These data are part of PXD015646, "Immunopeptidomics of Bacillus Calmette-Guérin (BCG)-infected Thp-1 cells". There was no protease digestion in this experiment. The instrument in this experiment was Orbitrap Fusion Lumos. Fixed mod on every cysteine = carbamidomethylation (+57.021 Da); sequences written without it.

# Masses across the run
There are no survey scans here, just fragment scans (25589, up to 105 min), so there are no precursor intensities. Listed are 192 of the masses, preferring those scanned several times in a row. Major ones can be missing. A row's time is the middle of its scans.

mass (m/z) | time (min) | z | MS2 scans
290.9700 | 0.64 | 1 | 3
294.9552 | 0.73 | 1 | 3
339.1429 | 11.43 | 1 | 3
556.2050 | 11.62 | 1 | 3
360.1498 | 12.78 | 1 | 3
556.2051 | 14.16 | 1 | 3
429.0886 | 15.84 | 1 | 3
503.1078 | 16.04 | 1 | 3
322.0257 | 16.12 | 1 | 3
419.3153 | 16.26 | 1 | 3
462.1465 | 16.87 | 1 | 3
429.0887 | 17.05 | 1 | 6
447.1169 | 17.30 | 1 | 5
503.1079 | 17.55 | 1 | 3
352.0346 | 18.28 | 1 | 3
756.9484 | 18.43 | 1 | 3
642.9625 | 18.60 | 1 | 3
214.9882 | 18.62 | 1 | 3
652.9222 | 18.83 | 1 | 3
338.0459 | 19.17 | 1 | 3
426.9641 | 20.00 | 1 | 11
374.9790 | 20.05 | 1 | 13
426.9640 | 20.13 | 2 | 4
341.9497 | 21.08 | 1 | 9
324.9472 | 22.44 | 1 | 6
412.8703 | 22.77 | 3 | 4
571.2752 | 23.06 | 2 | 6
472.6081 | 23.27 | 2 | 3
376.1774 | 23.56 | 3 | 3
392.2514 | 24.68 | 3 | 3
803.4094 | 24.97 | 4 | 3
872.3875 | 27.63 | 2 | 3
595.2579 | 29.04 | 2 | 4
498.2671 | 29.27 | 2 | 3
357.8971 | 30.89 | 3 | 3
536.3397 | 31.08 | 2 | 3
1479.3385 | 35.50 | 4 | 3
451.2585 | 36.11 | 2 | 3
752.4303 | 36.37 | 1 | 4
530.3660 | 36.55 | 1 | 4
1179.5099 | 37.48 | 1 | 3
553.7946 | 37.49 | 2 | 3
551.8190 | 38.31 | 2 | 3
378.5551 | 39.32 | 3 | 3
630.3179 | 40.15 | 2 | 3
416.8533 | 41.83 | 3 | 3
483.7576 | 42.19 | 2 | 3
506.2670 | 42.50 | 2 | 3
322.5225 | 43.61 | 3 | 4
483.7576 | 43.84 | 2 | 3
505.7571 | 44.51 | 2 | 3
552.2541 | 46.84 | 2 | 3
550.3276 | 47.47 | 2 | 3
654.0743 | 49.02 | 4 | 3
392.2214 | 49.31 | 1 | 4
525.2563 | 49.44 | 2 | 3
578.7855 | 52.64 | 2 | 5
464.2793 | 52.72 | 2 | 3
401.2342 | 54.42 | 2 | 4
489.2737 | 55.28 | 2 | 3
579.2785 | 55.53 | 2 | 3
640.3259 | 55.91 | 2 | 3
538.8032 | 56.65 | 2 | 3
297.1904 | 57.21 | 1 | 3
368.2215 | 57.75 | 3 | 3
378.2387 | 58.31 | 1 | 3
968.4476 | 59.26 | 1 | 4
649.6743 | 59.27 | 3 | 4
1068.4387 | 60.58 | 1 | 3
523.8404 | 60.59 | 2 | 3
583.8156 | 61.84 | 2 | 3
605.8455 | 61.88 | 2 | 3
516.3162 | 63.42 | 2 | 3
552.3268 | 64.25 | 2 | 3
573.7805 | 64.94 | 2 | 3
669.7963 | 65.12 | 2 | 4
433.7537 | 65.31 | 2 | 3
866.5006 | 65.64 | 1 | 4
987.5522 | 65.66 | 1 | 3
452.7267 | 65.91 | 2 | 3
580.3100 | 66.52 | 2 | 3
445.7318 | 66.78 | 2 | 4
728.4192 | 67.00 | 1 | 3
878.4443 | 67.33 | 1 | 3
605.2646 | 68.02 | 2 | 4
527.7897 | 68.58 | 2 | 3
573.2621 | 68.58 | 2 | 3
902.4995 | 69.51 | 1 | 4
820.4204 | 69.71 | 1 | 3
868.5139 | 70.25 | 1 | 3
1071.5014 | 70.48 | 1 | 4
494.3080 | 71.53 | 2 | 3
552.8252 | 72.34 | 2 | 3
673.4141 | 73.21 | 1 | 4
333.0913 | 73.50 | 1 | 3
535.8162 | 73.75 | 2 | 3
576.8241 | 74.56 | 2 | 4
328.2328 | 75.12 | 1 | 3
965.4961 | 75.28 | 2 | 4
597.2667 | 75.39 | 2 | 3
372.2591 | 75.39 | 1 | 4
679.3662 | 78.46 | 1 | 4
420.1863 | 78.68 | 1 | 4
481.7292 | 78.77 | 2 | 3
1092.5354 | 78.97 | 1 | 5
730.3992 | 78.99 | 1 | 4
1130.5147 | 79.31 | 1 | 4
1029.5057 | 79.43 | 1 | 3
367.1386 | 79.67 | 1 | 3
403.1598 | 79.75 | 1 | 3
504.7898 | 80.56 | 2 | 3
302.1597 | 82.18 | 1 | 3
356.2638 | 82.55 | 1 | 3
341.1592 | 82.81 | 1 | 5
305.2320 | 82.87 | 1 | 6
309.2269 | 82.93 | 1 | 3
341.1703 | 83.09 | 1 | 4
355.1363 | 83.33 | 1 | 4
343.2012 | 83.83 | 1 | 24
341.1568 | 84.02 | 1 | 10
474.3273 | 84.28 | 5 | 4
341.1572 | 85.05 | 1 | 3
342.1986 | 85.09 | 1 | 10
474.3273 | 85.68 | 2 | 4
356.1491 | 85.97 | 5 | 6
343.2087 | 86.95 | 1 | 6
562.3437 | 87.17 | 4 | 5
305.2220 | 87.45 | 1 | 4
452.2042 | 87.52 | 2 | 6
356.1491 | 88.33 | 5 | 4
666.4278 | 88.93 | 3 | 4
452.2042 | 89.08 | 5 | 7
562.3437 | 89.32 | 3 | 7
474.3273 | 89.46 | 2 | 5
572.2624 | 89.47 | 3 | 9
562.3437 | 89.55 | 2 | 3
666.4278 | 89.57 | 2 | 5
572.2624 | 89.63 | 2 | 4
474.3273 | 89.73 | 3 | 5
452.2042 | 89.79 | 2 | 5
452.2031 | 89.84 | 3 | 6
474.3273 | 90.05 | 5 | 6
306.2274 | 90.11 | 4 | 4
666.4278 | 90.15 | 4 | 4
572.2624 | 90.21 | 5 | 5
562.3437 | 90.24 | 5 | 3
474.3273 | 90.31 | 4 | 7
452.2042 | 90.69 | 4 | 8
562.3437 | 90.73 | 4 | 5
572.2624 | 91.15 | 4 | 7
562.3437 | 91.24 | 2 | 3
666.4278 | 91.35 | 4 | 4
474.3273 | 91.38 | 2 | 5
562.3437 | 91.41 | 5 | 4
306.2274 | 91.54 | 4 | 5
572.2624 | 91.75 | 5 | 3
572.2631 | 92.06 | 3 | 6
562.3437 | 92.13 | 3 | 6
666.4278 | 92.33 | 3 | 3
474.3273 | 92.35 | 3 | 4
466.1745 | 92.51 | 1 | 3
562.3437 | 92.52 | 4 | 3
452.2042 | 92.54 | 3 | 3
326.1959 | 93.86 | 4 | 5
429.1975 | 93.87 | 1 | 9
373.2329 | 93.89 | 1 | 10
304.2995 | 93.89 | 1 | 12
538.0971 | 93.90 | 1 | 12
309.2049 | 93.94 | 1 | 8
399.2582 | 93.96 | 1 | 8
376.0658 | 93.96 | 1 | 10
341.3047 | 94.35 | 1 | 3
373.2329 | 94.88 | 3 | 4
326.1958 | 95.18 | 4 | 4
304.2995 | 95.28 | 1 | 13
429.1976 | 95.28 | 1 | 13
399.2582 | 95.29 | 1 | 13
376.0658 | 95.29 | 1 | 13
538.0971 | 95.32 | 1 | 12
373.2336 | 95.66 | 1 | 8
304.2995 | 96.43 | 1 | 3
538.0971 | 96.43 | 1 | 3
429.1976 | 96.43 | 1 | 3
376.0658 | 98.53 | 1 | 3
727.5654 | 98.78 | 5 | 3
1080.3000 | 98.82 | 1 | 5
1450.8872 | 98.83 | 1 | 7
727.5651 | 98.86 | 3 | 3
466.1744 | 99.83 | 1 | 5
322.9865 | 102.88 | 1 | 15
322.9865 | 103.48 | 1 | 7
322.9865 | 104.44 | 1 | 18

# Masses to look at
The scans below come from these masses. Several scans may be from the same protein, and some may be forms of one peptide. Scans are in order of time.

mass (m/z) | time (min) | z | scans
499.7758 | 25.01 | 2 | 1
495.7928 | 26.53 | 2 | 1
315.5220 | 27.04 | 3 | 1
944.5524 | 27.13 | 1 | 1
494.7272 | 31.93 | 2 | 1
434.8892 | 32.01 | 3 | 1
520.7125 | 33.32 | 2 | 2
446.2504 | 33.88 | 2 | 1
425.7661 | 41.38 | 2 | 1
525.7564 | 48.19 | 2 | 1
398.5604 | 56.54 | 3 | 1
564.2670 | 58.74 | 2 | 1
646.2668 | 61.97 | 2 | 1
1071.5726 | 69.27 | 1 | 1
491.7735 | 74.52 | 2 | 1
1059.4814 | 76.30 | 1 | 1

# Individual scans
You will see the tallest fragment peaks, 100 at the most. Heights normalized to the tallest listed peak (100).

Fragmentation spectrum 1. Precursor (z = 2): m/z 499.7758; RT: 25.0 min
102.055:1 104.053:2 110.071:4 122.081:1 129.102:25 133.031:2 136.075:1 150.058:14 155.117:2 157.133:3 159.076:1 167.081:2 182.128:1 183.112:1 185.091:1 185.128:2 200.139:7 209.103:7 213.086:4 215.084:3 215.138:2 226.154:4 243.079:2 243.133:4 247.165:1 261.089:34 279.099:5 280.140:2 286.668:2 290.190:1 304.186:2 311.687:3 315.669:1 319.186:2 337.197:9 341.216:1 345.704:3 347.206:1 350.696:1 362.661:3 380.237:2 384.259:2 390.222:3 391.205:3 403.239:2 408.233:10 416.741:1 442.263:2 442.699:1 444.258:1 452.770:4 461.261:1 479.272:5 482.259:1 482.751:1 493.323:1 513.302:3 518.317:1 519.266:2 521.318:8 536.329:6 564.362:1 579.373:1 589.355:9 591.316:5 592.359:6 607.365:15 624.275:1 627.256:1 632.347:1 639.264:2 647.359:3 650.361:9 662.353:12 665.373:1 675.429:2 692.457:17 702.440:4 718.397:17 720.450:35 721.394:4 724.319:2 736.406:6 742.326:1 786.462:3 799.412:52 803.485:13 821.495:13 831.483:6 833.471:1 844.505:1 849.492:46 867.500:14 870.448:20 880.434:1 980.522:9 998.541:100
Fragment ions:
- 102.055: imm. E
- 104.053: imm. M
- 110.071: imm. H
- 150.058: y(1)
- 157.133: internal-AI-28
- 182.128: b(2)-18
- 183.112: b(2)-17
- 185.128: internal-AI
- 200.139: b(2)
- 209.103: internal-AH
- 215.138: internal-IE-28
- 243.133: internal-IE
- 261.089: y(2)-18
- 279.099: y(2)
- 280.140: internal-AHA
- 304.186: b(6)^2
- 319.186: b(3)-18
- 337.197: b(3)
- 380.237: a(4)
- 384.259: internal-AKAI
- 390.222: b(4)-18
- 391.205: b(4)-17
- 408.233: b(4)
- 442.263: internal-KAIE
- 518.317: b(5)-18
- 536.329: b(5)
- 579.373: a(6)
- 589.355: b(6)-18
- 591.316: y(5)
- 607.365: b(6)
- 662.353: y(6)
- 692.457: a(7)
- 702.440: b(7)-18
- 720.450: b(7)
- 799.412: y(7)
- 821.495: a(8)
- 831.483: b(8)-18
- 849.492: b(8)
- 870.448: y(8)
- 998.541: prec
Sequences that fit:
- KAHAKAIEM [secure]

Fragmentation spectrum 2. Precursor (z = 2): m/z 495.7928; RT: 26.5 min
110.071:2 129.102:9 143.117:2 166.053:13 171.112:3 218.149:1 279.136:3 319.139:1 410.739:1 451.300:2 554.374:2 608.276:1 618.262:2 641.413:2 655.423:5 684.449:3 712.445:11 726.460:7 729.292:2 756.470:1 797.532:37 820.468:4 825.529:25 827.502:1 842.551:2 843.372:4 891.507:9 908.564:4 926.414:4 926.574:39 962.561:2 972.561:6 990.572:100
Fragment ions:
- 143.117: a(2)
- 166.053: y(1)
- 171.112: b(2)
- 279.136: y(2)
- 410.739: y(7)^2
- 554.374: b(5)
- 641.413: b(6)
- 684.449: a(7)
- 712.445: b(7)
- 756.470: y(7)-64
- 797.532: a(8)
- 820.468: y(7)
- 825.529: b(8)
- 827.502: y(8)-64
- 891.507: y(8)
- 990.572: prec
Sequences that fit:
- VAVRKSAIM[Oxidation] [secure]

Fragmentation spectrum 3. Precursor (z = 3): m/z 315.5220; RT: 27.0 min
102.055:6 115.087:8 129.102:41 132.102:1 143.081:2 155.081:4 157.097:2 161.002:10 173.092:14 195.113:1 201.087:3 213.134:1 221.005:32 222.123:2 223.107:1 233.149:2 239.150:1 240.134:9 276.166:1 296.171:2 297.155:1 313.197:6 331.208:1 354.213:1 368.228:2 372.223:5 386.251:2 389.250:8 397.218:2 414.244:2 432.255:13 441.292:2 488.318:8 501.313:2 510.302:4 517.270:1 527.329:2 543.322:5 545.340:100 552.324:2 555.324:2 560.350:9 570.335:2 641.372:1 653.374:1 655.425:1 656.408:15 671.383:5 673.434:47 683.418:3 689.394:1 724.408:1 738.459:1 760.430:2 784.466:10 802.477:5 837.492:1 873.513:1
Fragment ions:
- 102.055: imm. E
- 115.087: a(2)
- 129.102: internal-GV-28
- 132.102: y(1)
- 143.081: b(2)
- 157.097: internal-GV
- 173.092: internal-AE-28
- 201.087: internal-AE
- 233.149: y(2)
- 313.197: internal-GVR
- 372.223: y(3)-17
- 389.250: y(3)
- 414.244: internal-GVRT
- 441.292: internal-KGVR
- 488.318: y(4)
- 527.329: y(5)-18
- 545.340: y(5)
- 655.425: y(6)-18
- 656.408: y(6)-17
- 673.434: y(6)
- 784.466: y(7)-18
- 802.477: y(7)
- 873.513: y(8)
Sequences that fit:
- AAEKGVRTL [secure]

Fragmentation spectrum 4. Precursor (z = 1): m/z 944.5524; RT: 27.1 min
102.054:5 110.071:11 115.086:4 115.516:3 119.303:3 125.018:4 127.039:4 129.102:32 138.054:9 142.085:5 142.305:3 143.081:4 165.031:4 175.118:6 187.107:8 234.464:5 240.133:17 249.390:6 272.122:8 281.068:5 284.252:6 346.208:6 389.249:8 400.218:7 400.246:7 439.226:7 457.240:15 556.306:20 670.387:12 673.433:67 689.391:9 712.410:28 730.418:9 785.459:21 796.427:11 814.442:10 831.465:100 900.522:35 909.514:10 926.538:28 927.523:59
The same neutral mass as scan 3, at another charge and at about the same time. Recurring here: that scan's b(2), y(3) and y(6).
Fragment ions:
- 102.054: imm. E
- 115.086: a(2)
- 143.081: b(2)
- 272.122: b(3)
- 389.249: y(3)
- 400.218: b(4)
- 439.226: b(5)-18
- 457.240: b(5)
- 556.306: b(6)
- 673.433: y(6)
- 712.410: b(7)
- 796.427: b(8)-17
- 926.538: prec-18
- 927.523: prec-17
Sequences that fit:
- AAEKGVRTL [secure]

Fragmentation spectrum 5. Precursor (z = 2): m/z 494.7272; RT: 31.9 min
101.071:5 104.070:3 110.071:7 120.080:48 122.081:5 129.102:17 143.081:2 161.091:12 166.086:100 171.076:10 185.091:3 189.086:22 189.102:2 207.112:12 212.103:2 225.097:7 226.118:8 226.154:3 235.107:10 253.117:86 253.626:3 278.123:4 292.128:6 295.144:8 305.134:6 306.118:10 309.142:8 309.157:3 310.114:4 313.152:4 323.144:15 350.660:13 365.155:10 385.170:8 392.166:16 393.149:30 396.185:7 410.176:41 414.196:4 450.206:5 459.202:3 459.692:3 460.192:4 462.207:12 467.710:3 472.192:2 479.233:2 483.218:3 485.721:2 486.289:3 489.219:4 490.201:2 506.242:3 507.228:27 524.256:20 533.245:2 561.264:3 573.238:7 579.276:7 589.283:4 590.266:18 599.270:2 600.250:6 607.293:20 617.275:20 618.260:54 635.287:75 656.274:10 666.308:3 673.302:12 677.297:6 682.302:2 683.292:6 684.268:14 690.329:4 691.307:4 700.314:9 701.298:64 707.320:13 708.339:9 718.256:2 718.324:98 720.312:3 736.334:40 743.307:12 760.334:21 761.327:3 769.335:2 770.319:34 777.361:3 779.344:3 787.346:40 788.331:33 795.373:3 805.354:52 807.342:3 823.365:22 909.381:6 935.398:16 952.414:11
Fragment ions:
- 101.071: a(1)
- 110.071: imm. H
- 120.080: imm. F
- 161.091: internal-TS-28
- 166.086: y(1)
- 171.076: internal-TS-18
- 185.091: internal-SP
- 189.086: internal-TS
- 225.097: internal-HS
- 226.118: internal-PQ
- 235.107: y(2)-18
- 253.117: y(2)
- 305.134: b(3)-18
- 306.118: b(3)-17
- 309.142: b(6)-18^2
- 323.144: b(3)
- 392.166: b(4)-18
- 393.149: b(4)-17
- 410.176: b(4)
- 414.196: internal-SPQT
- 450.206: internal-HSPQ
- 479.233: a(5)
- 485.721: prec-18^2
- 489.219: b(5)-18
- 490.201: b(5)-17
- 507.228: b(5)
- 561.264: y(5)-18
- 579.276: y(5)
- 607.293: a(6)
- 617.275: b(6)-18
- 618.260: b(6)-17
- 635.287: b(6)
- 666.308: y(6)
- 708.339: a(7)
- 718.324: b(7)-18
- 736.334: b(7)
- 795.373: a(8)
- 805.354: b(8)-18
- 823.365: b(8)
Sequences that fit:
- QGHSPQTSF [secure]

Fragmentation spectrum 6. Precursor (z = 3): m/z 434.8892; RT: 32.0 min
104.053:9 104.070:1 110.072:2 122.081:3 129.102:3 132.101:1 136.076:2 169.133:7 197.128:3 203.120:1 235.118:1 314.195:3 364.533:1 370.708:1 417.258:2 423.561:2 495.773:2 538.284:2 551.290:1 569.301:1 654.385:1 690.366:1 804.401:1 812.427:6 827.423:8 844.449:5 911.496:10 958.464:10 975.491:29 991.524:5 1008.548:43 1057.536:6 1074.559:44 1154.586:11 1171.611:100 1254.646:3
Fragment ions:
- 104.053: imm. M
- 110.072: imm. H
- 136.076: imm. Y
- 169.133: internal-PV-28
- 197.128: internal-PV
- 551.290: y(4)
- 690.366: y(5)-17
- 827.423: y(6)-17
- 844.449: y(6)
- 958.464: y(7)-17
- 975.491: y(7)
- 1057.536: y(8)-17
- 1074.559: y(8)
- 1154.586: y(9)-17
- 1171.611: y(9)
Sequences that fit:
- MPVMHRNVRY [secure]

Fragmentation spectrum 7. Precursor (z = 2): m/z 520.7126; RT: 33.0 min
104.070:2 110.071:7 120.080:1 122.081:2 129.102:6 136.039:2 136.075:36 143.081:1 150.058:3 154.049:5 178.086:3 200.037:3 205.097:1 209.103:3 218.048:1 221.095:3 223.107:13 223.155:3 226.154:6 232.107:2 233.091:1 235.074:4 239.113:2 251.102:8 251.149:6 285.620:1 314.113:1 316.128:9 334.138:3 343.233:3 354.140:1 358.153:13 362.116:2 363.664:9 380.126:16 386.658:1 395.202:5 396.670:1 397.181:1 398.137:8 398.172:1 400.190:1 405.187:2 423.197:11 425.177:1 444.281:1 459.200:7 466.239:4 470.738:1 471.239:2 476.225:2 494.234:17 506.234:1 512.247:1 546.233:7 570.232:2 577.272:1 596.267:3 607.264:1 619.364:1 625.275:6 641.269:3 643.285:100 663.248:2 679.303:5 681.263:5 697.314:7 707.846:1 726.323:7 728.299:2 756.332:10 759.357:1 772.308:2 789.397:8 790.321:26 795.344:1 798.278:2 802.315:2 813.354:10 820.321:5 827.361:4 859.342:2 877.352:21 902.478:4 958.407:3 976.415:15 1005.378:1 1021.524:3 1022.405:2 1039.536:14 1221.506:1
Fragment ions:
- 110.071: imm. H
- 136.075: imm. Y
- 150.058: y(1)
- 209.103: internal-HA
- 221.095: y(2)
- 223.107: a(2)
- 233.091: b(2)-18
- 235.074: internal-SM[Oxidation]
- 239.113: internal-TH
- 251.102: b(2)
- 334.138: b(3)-64
- 358.153: y(3)
- 380.126: b(3)-18
- 386.658: y(7)-18^2
- 397.181: internal-STHA
- 398.137: b(3)
- 423.197: internal-PSTH
- 459.200: y(4)
- 494.234: internal-PSTHA
- 546.233: y(5)
- 625.275: y(6)-18
- 643.285: y(6)
- 726.323: y(7)-64
- 756.332: b(7)-64
- 772.308: y(7)-18
- 790.321: y(7)
- 802.315: b(7)-18
- 813.354: y(8)-64
- 820.321: b(7)
- 827.361: b(8)-64
- 859.342: y(8)-18
- 877.352: y(8)
Sequences that fit:
- YSM[Oxidation]PSTHAM [secure]

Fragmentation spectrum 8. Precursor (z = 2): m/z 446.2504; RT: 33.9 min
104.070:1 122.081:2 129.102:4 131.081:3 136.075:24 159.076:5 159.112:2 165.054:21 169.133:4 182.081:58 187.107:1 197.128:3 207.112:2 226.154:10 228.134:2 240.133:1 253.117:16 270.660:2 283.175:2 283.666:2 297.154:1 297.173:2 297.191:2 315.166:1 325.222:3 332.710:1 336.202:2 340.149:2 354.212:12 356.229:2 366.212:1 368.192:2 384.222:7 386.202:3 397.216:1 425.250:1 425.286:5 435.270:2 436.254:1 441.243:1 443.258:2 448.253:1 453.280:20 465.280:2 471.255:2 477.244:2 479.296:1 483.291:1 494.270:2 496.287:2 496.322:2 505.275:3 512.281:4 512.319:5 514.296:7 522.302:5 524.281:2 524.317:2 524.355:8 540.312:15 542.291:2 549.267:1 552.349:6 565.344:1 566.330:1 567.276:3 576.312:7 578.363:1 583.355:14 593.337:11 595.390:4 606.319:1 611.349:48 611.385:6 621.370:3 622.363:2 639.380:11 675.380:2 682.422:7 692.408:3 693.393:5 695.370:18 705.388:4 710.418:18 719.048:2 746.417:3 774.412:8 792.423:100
Fragment ions:
- 131.081: internal-SA-28
- 136.075: imm. Y
- 159.076: internal-SA
- 159.112: internal-VS-28
- 169.133: a(2)
- 182.081: y(1)
- 187.107: internal-VS
- 197.128: b(2)
- 226.154: internal-PK
- 228.134: internal-QV
- 253.117: y(2)
- 297.154: internal-QVS-18
- 315.166: internal-QVS
- 325.222: b(3)
- 340.149: y(3)
- 354.212: internal-PKQ
- 356.229: internal-KQV
- 386.202: internal-QVSA
- 425.286: a(4)
- 435.270: b(4)-18
- 436.254: b(4)-17
- 443.258: internal-KQVS
- 453.280: b(4)
- 524.355: a(5)
- 540.312: internal-PKQVS
- 549.267: y(5)-18
- 552.349: b(5)
- 567.276: y(5)
- 611.349: internal-PKQVSA
- 611.385: a(6)
- 621.370: b(6)-18
- 639.380: b(6)
- 682.422: a(7)
- 692.408: b(7)-18
- 693.393: b(7)-17
- 695.370: y(6)
- 710.418: b(7)
- 774.412: y(7)-18
- 792.423: y(7)
Sequences that fit:
- VPKQVSAY [secure]

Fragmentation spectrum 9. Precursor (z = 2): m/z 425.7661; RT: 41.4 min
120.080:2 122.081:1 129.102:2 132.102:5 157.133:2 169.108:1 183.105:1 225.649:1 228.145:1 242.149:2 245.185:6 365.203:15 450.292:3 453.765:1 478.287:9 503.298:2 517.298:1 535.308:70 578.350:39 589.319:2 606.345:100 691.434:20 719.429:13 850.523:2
Fragment ions:
- 132.102: y(1)
- 228.145: b(2)
- 242.149: internal-LGA
- 245.185: y(2)
- 365.203: b(3)
- 450.292: a(4)
- 478.287: b(4)
- 517.298: b(5)-18
- 535.308: b(5)
- 578.350: a(6)
- 589.319: b(6)-17
- 606.345: b(6)
- 691.434: a(7)
- 719.429: b(7)
- 850.523: prec
Sequences that fit:
- RAHLGALL [probable]

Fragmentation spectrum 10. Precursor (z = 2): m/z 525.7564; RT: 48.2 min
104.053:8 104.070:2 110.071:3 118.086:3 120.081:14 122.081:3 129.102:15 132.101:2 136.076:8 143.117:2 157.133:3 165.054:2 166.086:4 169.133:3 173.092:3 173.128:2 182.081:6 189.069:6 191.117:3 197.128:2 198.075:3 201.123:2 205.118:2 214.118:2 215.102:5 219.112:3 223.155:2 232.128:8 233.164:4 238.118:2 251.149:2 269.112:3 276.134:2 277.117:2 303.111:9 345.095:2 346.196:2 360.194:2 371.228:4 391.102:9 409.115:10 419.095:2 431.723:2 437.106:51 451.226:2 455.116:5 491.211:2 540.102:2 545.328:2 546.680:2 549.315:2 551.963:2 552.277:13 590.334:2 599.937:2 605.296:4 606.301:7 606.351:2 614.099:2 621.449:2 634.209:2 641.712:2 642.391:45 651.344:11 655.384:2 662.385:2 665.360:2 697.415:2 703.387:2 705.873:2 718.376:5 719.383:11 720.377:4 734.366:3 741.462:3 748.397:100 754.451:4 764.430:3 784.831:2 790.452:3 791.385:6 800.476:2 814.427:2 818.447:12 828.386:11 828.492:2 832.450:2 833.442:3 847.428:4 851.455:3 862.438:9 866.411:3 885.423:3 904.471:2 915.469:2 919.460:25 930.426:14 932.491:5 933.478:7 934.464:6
Fragment ions:
- 104.053: imm. M
- 120.081: imm. F
- 166.086: y(1)
- 189.069: b(2)
- 277.117: y(2)-18
- 303.111: b(3)
- 431.723: y(7)^2
- 451.226: y(3)
- 552.277: y(4)
- 651.344: y(5)
- 748.397: y(6)
- 862.438: y(7)
- 885.423: b(8)
- 919.460: y(8)
Sequences that fit:
- MGNPVTREF [secure]

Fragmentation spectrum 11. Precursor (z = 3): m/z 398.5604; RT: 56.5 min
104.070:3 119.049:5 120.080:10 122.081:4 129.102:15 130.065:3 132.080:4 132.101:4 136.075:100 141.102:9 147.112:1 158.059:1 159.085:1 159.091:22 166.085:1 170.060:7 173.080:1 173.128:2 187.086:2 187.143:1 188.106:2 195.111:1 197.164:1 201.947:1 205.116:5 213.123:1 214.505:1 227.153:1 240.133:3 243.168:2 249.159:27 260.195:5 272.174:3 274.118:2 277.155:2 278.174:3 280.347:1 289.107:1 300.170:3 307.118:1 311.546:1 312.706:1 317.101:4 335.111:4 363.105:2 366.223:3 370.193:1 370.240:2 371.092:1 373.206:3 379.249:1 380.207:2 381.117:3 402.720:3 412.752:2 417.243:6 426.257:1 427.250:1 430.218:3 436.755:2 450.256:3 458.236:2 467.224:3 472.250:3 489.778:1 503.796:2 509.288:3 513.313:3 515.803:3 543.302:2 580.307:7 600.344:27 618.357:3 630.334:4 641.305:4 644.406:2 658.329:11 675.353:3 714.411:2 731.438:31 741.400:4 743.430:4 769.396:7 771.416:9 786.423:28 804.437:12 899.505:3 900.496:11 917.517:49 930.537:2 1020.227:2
Fragment ions:
- 132.101: y(1)
- 136.075: imm. Y
- 159.091: imm. W
- 243.168: y(2)-17
- 249.159: a(2)
- 260.195: y(2)
- 272.174: internal-LW-28
- 274.118: internal-WS
- 277.155: b(2)
- 300.170: internal-LW
- 366.223: y(6)^2
- 430.218: internal-WSR
- 450.256: y(7)-18^2
- 472.250: internal-SRVE
- 513.313: internal-RVEK
- 515.803: y(8)^2
- 543.302: internal-LWSR
- 644.406: y(5)
- 714.411: y(6)-17
- 731.438: y(6)
- 899.505: y(7)-18
- 900.496: y(7)-17
- 917.517: y(7)
Sequences that fit:
- YLWSRVEKL [secure]

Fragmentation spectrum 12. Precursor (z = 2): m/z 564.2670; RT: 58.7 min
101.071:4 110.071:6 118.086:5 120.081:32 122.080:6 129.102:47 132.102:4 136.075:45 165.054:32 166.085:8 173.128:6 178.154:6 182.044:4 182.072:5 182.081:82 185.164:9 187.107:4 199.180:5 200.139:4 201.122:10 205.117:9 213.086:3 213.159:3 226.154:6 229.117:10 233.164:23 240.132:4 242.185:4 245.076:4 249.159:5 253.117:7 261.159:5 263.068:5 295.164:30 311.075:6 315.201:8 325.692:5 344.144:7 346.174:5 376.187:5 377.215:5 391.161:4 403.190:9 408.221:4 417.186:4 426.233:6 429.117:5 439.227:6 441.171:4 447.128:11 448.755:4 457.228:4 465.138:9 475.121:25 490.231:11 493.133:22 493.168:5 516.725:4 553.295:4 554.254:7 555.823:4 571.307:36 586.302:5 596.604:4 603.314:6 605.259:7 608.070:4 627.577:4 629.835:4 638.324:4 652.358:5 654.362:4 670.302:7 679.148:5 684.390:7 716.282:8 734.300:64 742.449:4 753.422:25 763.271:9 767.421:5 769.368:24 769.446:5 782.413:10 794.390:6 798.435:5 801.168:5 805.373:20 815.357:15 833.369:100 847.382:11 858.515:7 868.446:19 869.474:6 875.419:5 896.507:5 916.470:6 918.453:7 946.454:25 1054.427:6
Fragment ions:
- 136.075: imm. Y
- 182.081: y(1)
- 263.068: b(2)
- 295.164: y(2)
- 344.144: internal-VDE
- 391.161: b(3)
- 417.186: b(7)^2
- 426.233: b(4)-64
- 457.228: internal-DEVL
- 490.231: b(4)
- 605.259: b(5)
- 670.302: b(6)-64
- 734.300: b(6)
- 769.368: b(7)-64
- 805.373: a(7)
- 815.357: b(7)-18
- 833.369: b(7)
- 918.453: a(8)
- 946.454: b(8)
Sequences that fit:
- DM[Oxidation]KVDEVLY [secure]
Probable co-eluting peptide: FLDPNNIPKA, charge 2, m/z 564.81; its peaks: b(2) 261.159, y(3) 315.201, b(3) 376.187, y(7) 753.422, y(8) 868.446

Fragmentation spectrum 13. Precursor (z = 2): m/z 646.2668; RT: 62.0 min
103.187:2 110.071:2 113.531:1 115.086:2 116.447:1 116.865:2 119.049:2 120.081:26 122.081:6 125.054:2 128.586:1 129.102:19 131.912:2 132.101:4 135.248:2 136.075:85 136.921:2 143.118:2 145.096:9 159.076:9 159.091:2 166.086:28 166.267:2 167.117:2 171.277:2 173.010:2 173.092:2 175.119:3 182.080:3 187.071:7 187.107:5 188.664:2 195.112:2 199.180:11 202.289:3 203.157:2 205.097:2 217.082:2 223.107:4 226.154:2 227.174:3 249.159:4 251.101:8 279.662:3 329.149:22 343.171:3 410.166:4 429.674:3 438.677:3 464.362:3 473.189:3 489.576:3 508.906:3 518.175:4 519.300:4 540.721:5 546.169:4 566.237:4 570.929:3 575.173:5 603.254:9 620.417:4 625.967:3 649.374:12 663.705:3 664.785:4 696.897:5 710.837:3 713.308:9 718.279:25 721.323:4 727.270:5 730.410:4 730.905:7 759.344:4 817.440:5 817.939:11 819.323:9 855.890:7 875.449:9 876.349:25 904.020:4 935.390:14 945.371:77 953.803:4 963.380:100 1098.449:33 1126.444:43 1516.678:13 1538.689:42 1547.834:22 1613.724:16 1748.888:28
Fragment ions:
- 120.081: imm. F
- 136.075: imm. Y
- 159.076: a(2)
- 166.086: y(1)
- 187.071: b(2)
- 217.082: internal-DT
- 223.107: internal-SY-28
- 251.101: internal-SY
- 329.149: y(2)
- 343.171: b(3)
- 410.166: b(7)^2
- 429.674: b(8)-18^2
- 438.677: b(8)^2
- 473.189: b(9)-18^2
- 603.254: b(5)
- 718.279: b(6)
- 819.323: b(7)
- 876.349: b(8)
- 935.390: a(9)
- 945.371: b(9)-18
- 963.380: b(9)
- 1098.449: a(10)
- 1126.444: b(10)
Sequences that fit:
- DARMEDTGSYF [secure]

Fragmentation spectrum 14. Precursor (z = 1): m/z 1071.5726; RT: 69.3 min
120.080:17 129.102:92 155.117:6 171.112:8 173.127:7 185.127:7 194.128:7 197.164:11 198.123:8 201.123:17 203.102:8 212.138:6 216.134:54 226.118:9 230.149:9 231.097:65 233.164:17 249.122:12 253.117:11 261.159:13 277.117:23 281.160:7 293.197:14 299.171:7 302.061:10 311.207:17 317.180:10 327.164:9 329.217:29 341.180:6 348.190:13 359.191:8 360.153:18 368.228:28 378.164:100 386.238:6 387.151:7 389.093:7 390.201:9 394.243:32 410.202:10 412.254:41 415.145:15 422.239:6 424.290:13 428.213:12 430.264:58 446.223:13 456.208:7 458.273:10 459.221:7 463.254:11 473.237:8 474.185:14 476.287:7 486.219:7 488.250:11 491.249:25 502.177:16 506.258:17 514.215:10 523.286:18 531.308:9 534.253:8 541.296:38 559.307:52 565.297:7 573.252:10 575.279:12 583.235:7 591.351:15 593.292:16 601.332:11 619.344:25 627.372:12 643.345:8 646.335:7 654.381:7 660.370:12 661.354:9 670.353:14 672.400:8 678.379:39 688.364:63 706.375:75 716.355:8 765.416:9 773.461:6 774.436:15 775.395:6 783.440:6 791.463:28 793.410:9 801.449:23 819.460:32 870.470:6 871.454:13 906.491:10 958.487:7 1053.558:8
Fragment ions:
- 120.080: imm. F
- 173.127: a(2)
- 201.123: b(2)
- 253.117: y(2)
- 299.171: internal-SKT-18
- 317.180: internal-SKT
- 329.217: b(3)
- 341.180: internal-KTE-18
- 348.190: y(3)-18
- 359.191: internal-KTE
- 360.153: internal-TEF-18
- 378.164: internal-TEF
- 390.201: internal-EFL
- 412.254: b(4)-18
- 430.264: b(4)
- 446.223: internal-SKTE
- 491.249: internal-TEFL
- 506.258: internal-KTEF
- 541.296: b(5)-18
- 559.307: b(5)
- 678.379: a(6)
- 688.364: b(6)-18
- 706.375: b(6)
- 791.463: a(7)
- 801.449: b(7)-18
- 819.460: b(7)
- 871.454: y(7)
- 906.491: b(8)
- 958.487: y(8)
- 1053.558: prec-18
Sequences that fit:
- LSKTEFLSF [secure]

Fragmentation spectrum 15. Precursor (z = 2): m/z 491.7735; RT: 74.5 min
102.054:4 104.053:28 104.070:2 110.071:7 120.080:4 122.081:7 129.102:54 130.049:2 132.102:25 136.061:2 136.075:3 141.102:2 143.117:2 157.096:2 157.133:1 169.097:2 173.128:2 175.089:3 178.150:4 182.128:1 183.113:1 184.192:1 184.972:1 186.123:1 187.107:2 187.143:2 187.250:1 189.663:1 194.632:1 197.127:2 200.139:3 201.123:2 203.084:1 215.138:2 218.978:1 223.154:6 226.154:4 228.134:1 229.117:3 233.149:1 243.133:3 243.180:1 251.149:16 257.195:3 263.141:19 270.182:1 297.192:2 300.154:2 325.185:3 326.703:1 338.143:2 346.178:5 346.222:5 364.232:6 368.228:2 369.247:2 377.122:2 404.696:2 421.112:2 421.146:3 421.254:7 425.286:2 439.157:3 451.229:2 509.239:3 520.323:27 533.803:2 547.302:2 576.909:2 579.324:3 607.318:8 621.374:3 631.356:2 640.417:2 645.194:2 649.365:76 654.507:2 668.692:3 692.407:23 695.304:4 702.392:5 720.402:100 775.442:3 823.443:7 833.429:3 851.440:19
Fragment ions:
- 102.054: imm. E
- 104.053: imm. M
- 110.071: imm. H
- 129.102: internal-GV-28
- 132.102: y(1)
- 157.096: internal-GV
- 175.089: internal-AM-28
- 201.123: internal-VE-28
- 203.084: internal-AM
- 223.154: a(2)
- 229.117: internal-VE
- 251.149: b(2)
- 263.141: y(2)
- 270.182: internal-LGV
- 300.154: internal-VEA
- 325.185: b(6)^2
- 346.222: b(3)-18
- 364.232: b(3)
- 421.254: b(4)
- 520.323: b(5)
- 621.374: a(6)
- 631.356: b(6)-18
- 649.365: b(6)
- 692.407: a(7)
- 702.392: b(7)-18
- 720.402: b(7)
- 823.443: a(8)
- 833.429: b(8)-18
- 851.440: b(8)
Sequences that fit:
- HLLGVEAML [secure]

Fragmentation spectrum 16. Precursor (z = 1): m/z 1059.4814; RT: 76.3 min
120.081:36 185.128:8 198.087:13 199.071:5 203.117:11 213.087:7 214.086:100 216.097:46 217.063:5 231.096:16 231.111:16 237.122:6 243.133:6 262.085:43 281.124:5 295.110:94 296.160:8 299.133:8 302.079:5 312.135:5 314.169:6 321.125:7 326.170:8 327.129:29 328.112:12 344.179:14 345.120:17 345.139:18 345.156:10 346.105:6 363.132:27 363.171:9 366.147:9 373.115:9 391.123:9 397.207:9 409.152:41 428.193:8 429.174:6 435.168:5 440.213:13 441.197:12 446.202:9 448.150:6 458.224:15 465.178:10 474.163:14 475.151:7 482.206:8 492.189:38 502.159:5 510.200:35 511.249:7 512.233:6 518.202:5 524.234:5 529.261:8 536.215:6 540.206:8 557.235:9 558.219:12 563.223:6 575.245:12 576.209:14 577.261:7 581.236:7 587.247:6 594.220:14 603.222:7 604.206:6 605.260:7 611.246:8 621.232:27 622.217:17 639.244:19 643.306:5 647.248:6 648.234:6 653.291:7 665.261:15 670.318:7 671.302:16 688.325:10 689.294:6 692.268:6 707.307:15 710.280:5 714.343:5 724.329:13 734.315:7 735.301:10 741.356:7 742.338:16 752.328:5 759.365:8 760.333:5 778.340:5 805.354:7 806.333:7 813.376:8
Fragment ions:
- 120.081: imm. F
- 231.111: b(2)-64
- 237.122: y(2)
- 295.110: b(2)
- 296.160: internal-ELA-18
- 314.169: internal-ELA
- 326.170: internal-TEL-18
- 327.129: internal-NTE-18
- 344.179: internal-TEL
- 345.120: internal-M[Oxidation]NT-18
- 345.139: internal-NTE
- 345.156: b(3)-64
- 363.132: internal-M[Oxidation]NT
- 409.152: b(3)
- 446.202: b(4)-64
- 458.224: internal-NTEL
- 482.206: a(4)
- 492.189: b(4)-18
- 510.200: b(4)
- 575.245: b(5)-64
- 611.246: a(5)
- 621.232: b(5)-18
- 622.217: b(5)-17
- 639.244: b(5)
- 688.325: b(6)-64
- 724.329: a(6)
- 734.315: b(6)-18
- 735.301: b(6)-17
- 752.328: b(6)
- 759.365: b(7)-64
- 805.354: b(7)-18
- 806.333: b(7)-17
Sequences that fit:
- FM[Oxidation]NTELAAF [secure]

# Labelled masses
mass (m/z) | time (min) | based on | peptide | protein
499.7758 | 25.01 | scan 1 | KAHAKAIEM | DCTN1
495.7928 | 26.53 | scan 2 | VAVRKSAIM[Oxidation] | ACOX1
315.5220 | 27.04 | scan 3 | AAEKGVRTL | PLIN3
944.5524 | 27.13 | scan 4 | AAEKGVRTL | PLIN3
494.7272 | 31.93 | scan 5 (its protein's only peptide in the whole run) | QGHSPQTSF | FRMD4B (rests on one peptide)
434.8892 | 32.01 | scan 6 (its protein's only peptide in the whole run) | MPVMHRNVRY | NADSYN1 (rests on one peptide)
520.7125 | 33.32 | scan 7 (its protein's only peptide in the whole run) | YSM[Oxidation]PSTHAM | SGPP1 (rests on one peptide)
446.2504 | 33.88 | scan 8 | VPKQVSAY | PLXNA3
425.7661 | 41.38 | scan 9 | RAHLGALL | RASA4 (or a close relative)
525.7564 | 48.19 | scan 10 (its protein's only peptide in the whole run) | MGNPVTREF | SCYL2 (rests on one peptide)
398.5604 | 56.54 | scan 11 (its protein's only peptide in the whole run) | YLWSRVEKL | LRRK2 (rests on one peptide)
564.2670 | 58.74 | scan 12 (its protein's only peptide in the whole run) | DM[Oxidation]KVDEVLY | MTHFS (rests on one peptide)
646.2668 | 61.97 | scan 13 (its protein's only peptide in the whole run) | DARMEDTGSYF | SIGLEC5 (or a close relative) (rests on one peptide)
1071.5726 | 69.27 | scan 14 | LSKTEFLSF | S100A11
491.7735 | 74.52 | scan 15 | HLLGVEAML | RASA4 (or a close relative)
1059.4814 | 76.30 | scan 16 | FM[Oxidation]NTELAAF | S100A11

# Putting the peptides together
- Scans 9 and 15: 2 peptides of Ras GTPase-activating protein 4 (RASA4, O43374, Homo sapiens). These scans cover residues 417-424 and 733-741 of its 803 residues. Each could also come from a close relative.
- Scans 14 and 16: 2 peptides of Protein S100-A11 (S100A11, P31949, Homo sapiens). These scans cover residues 34-50 of its 105 residues.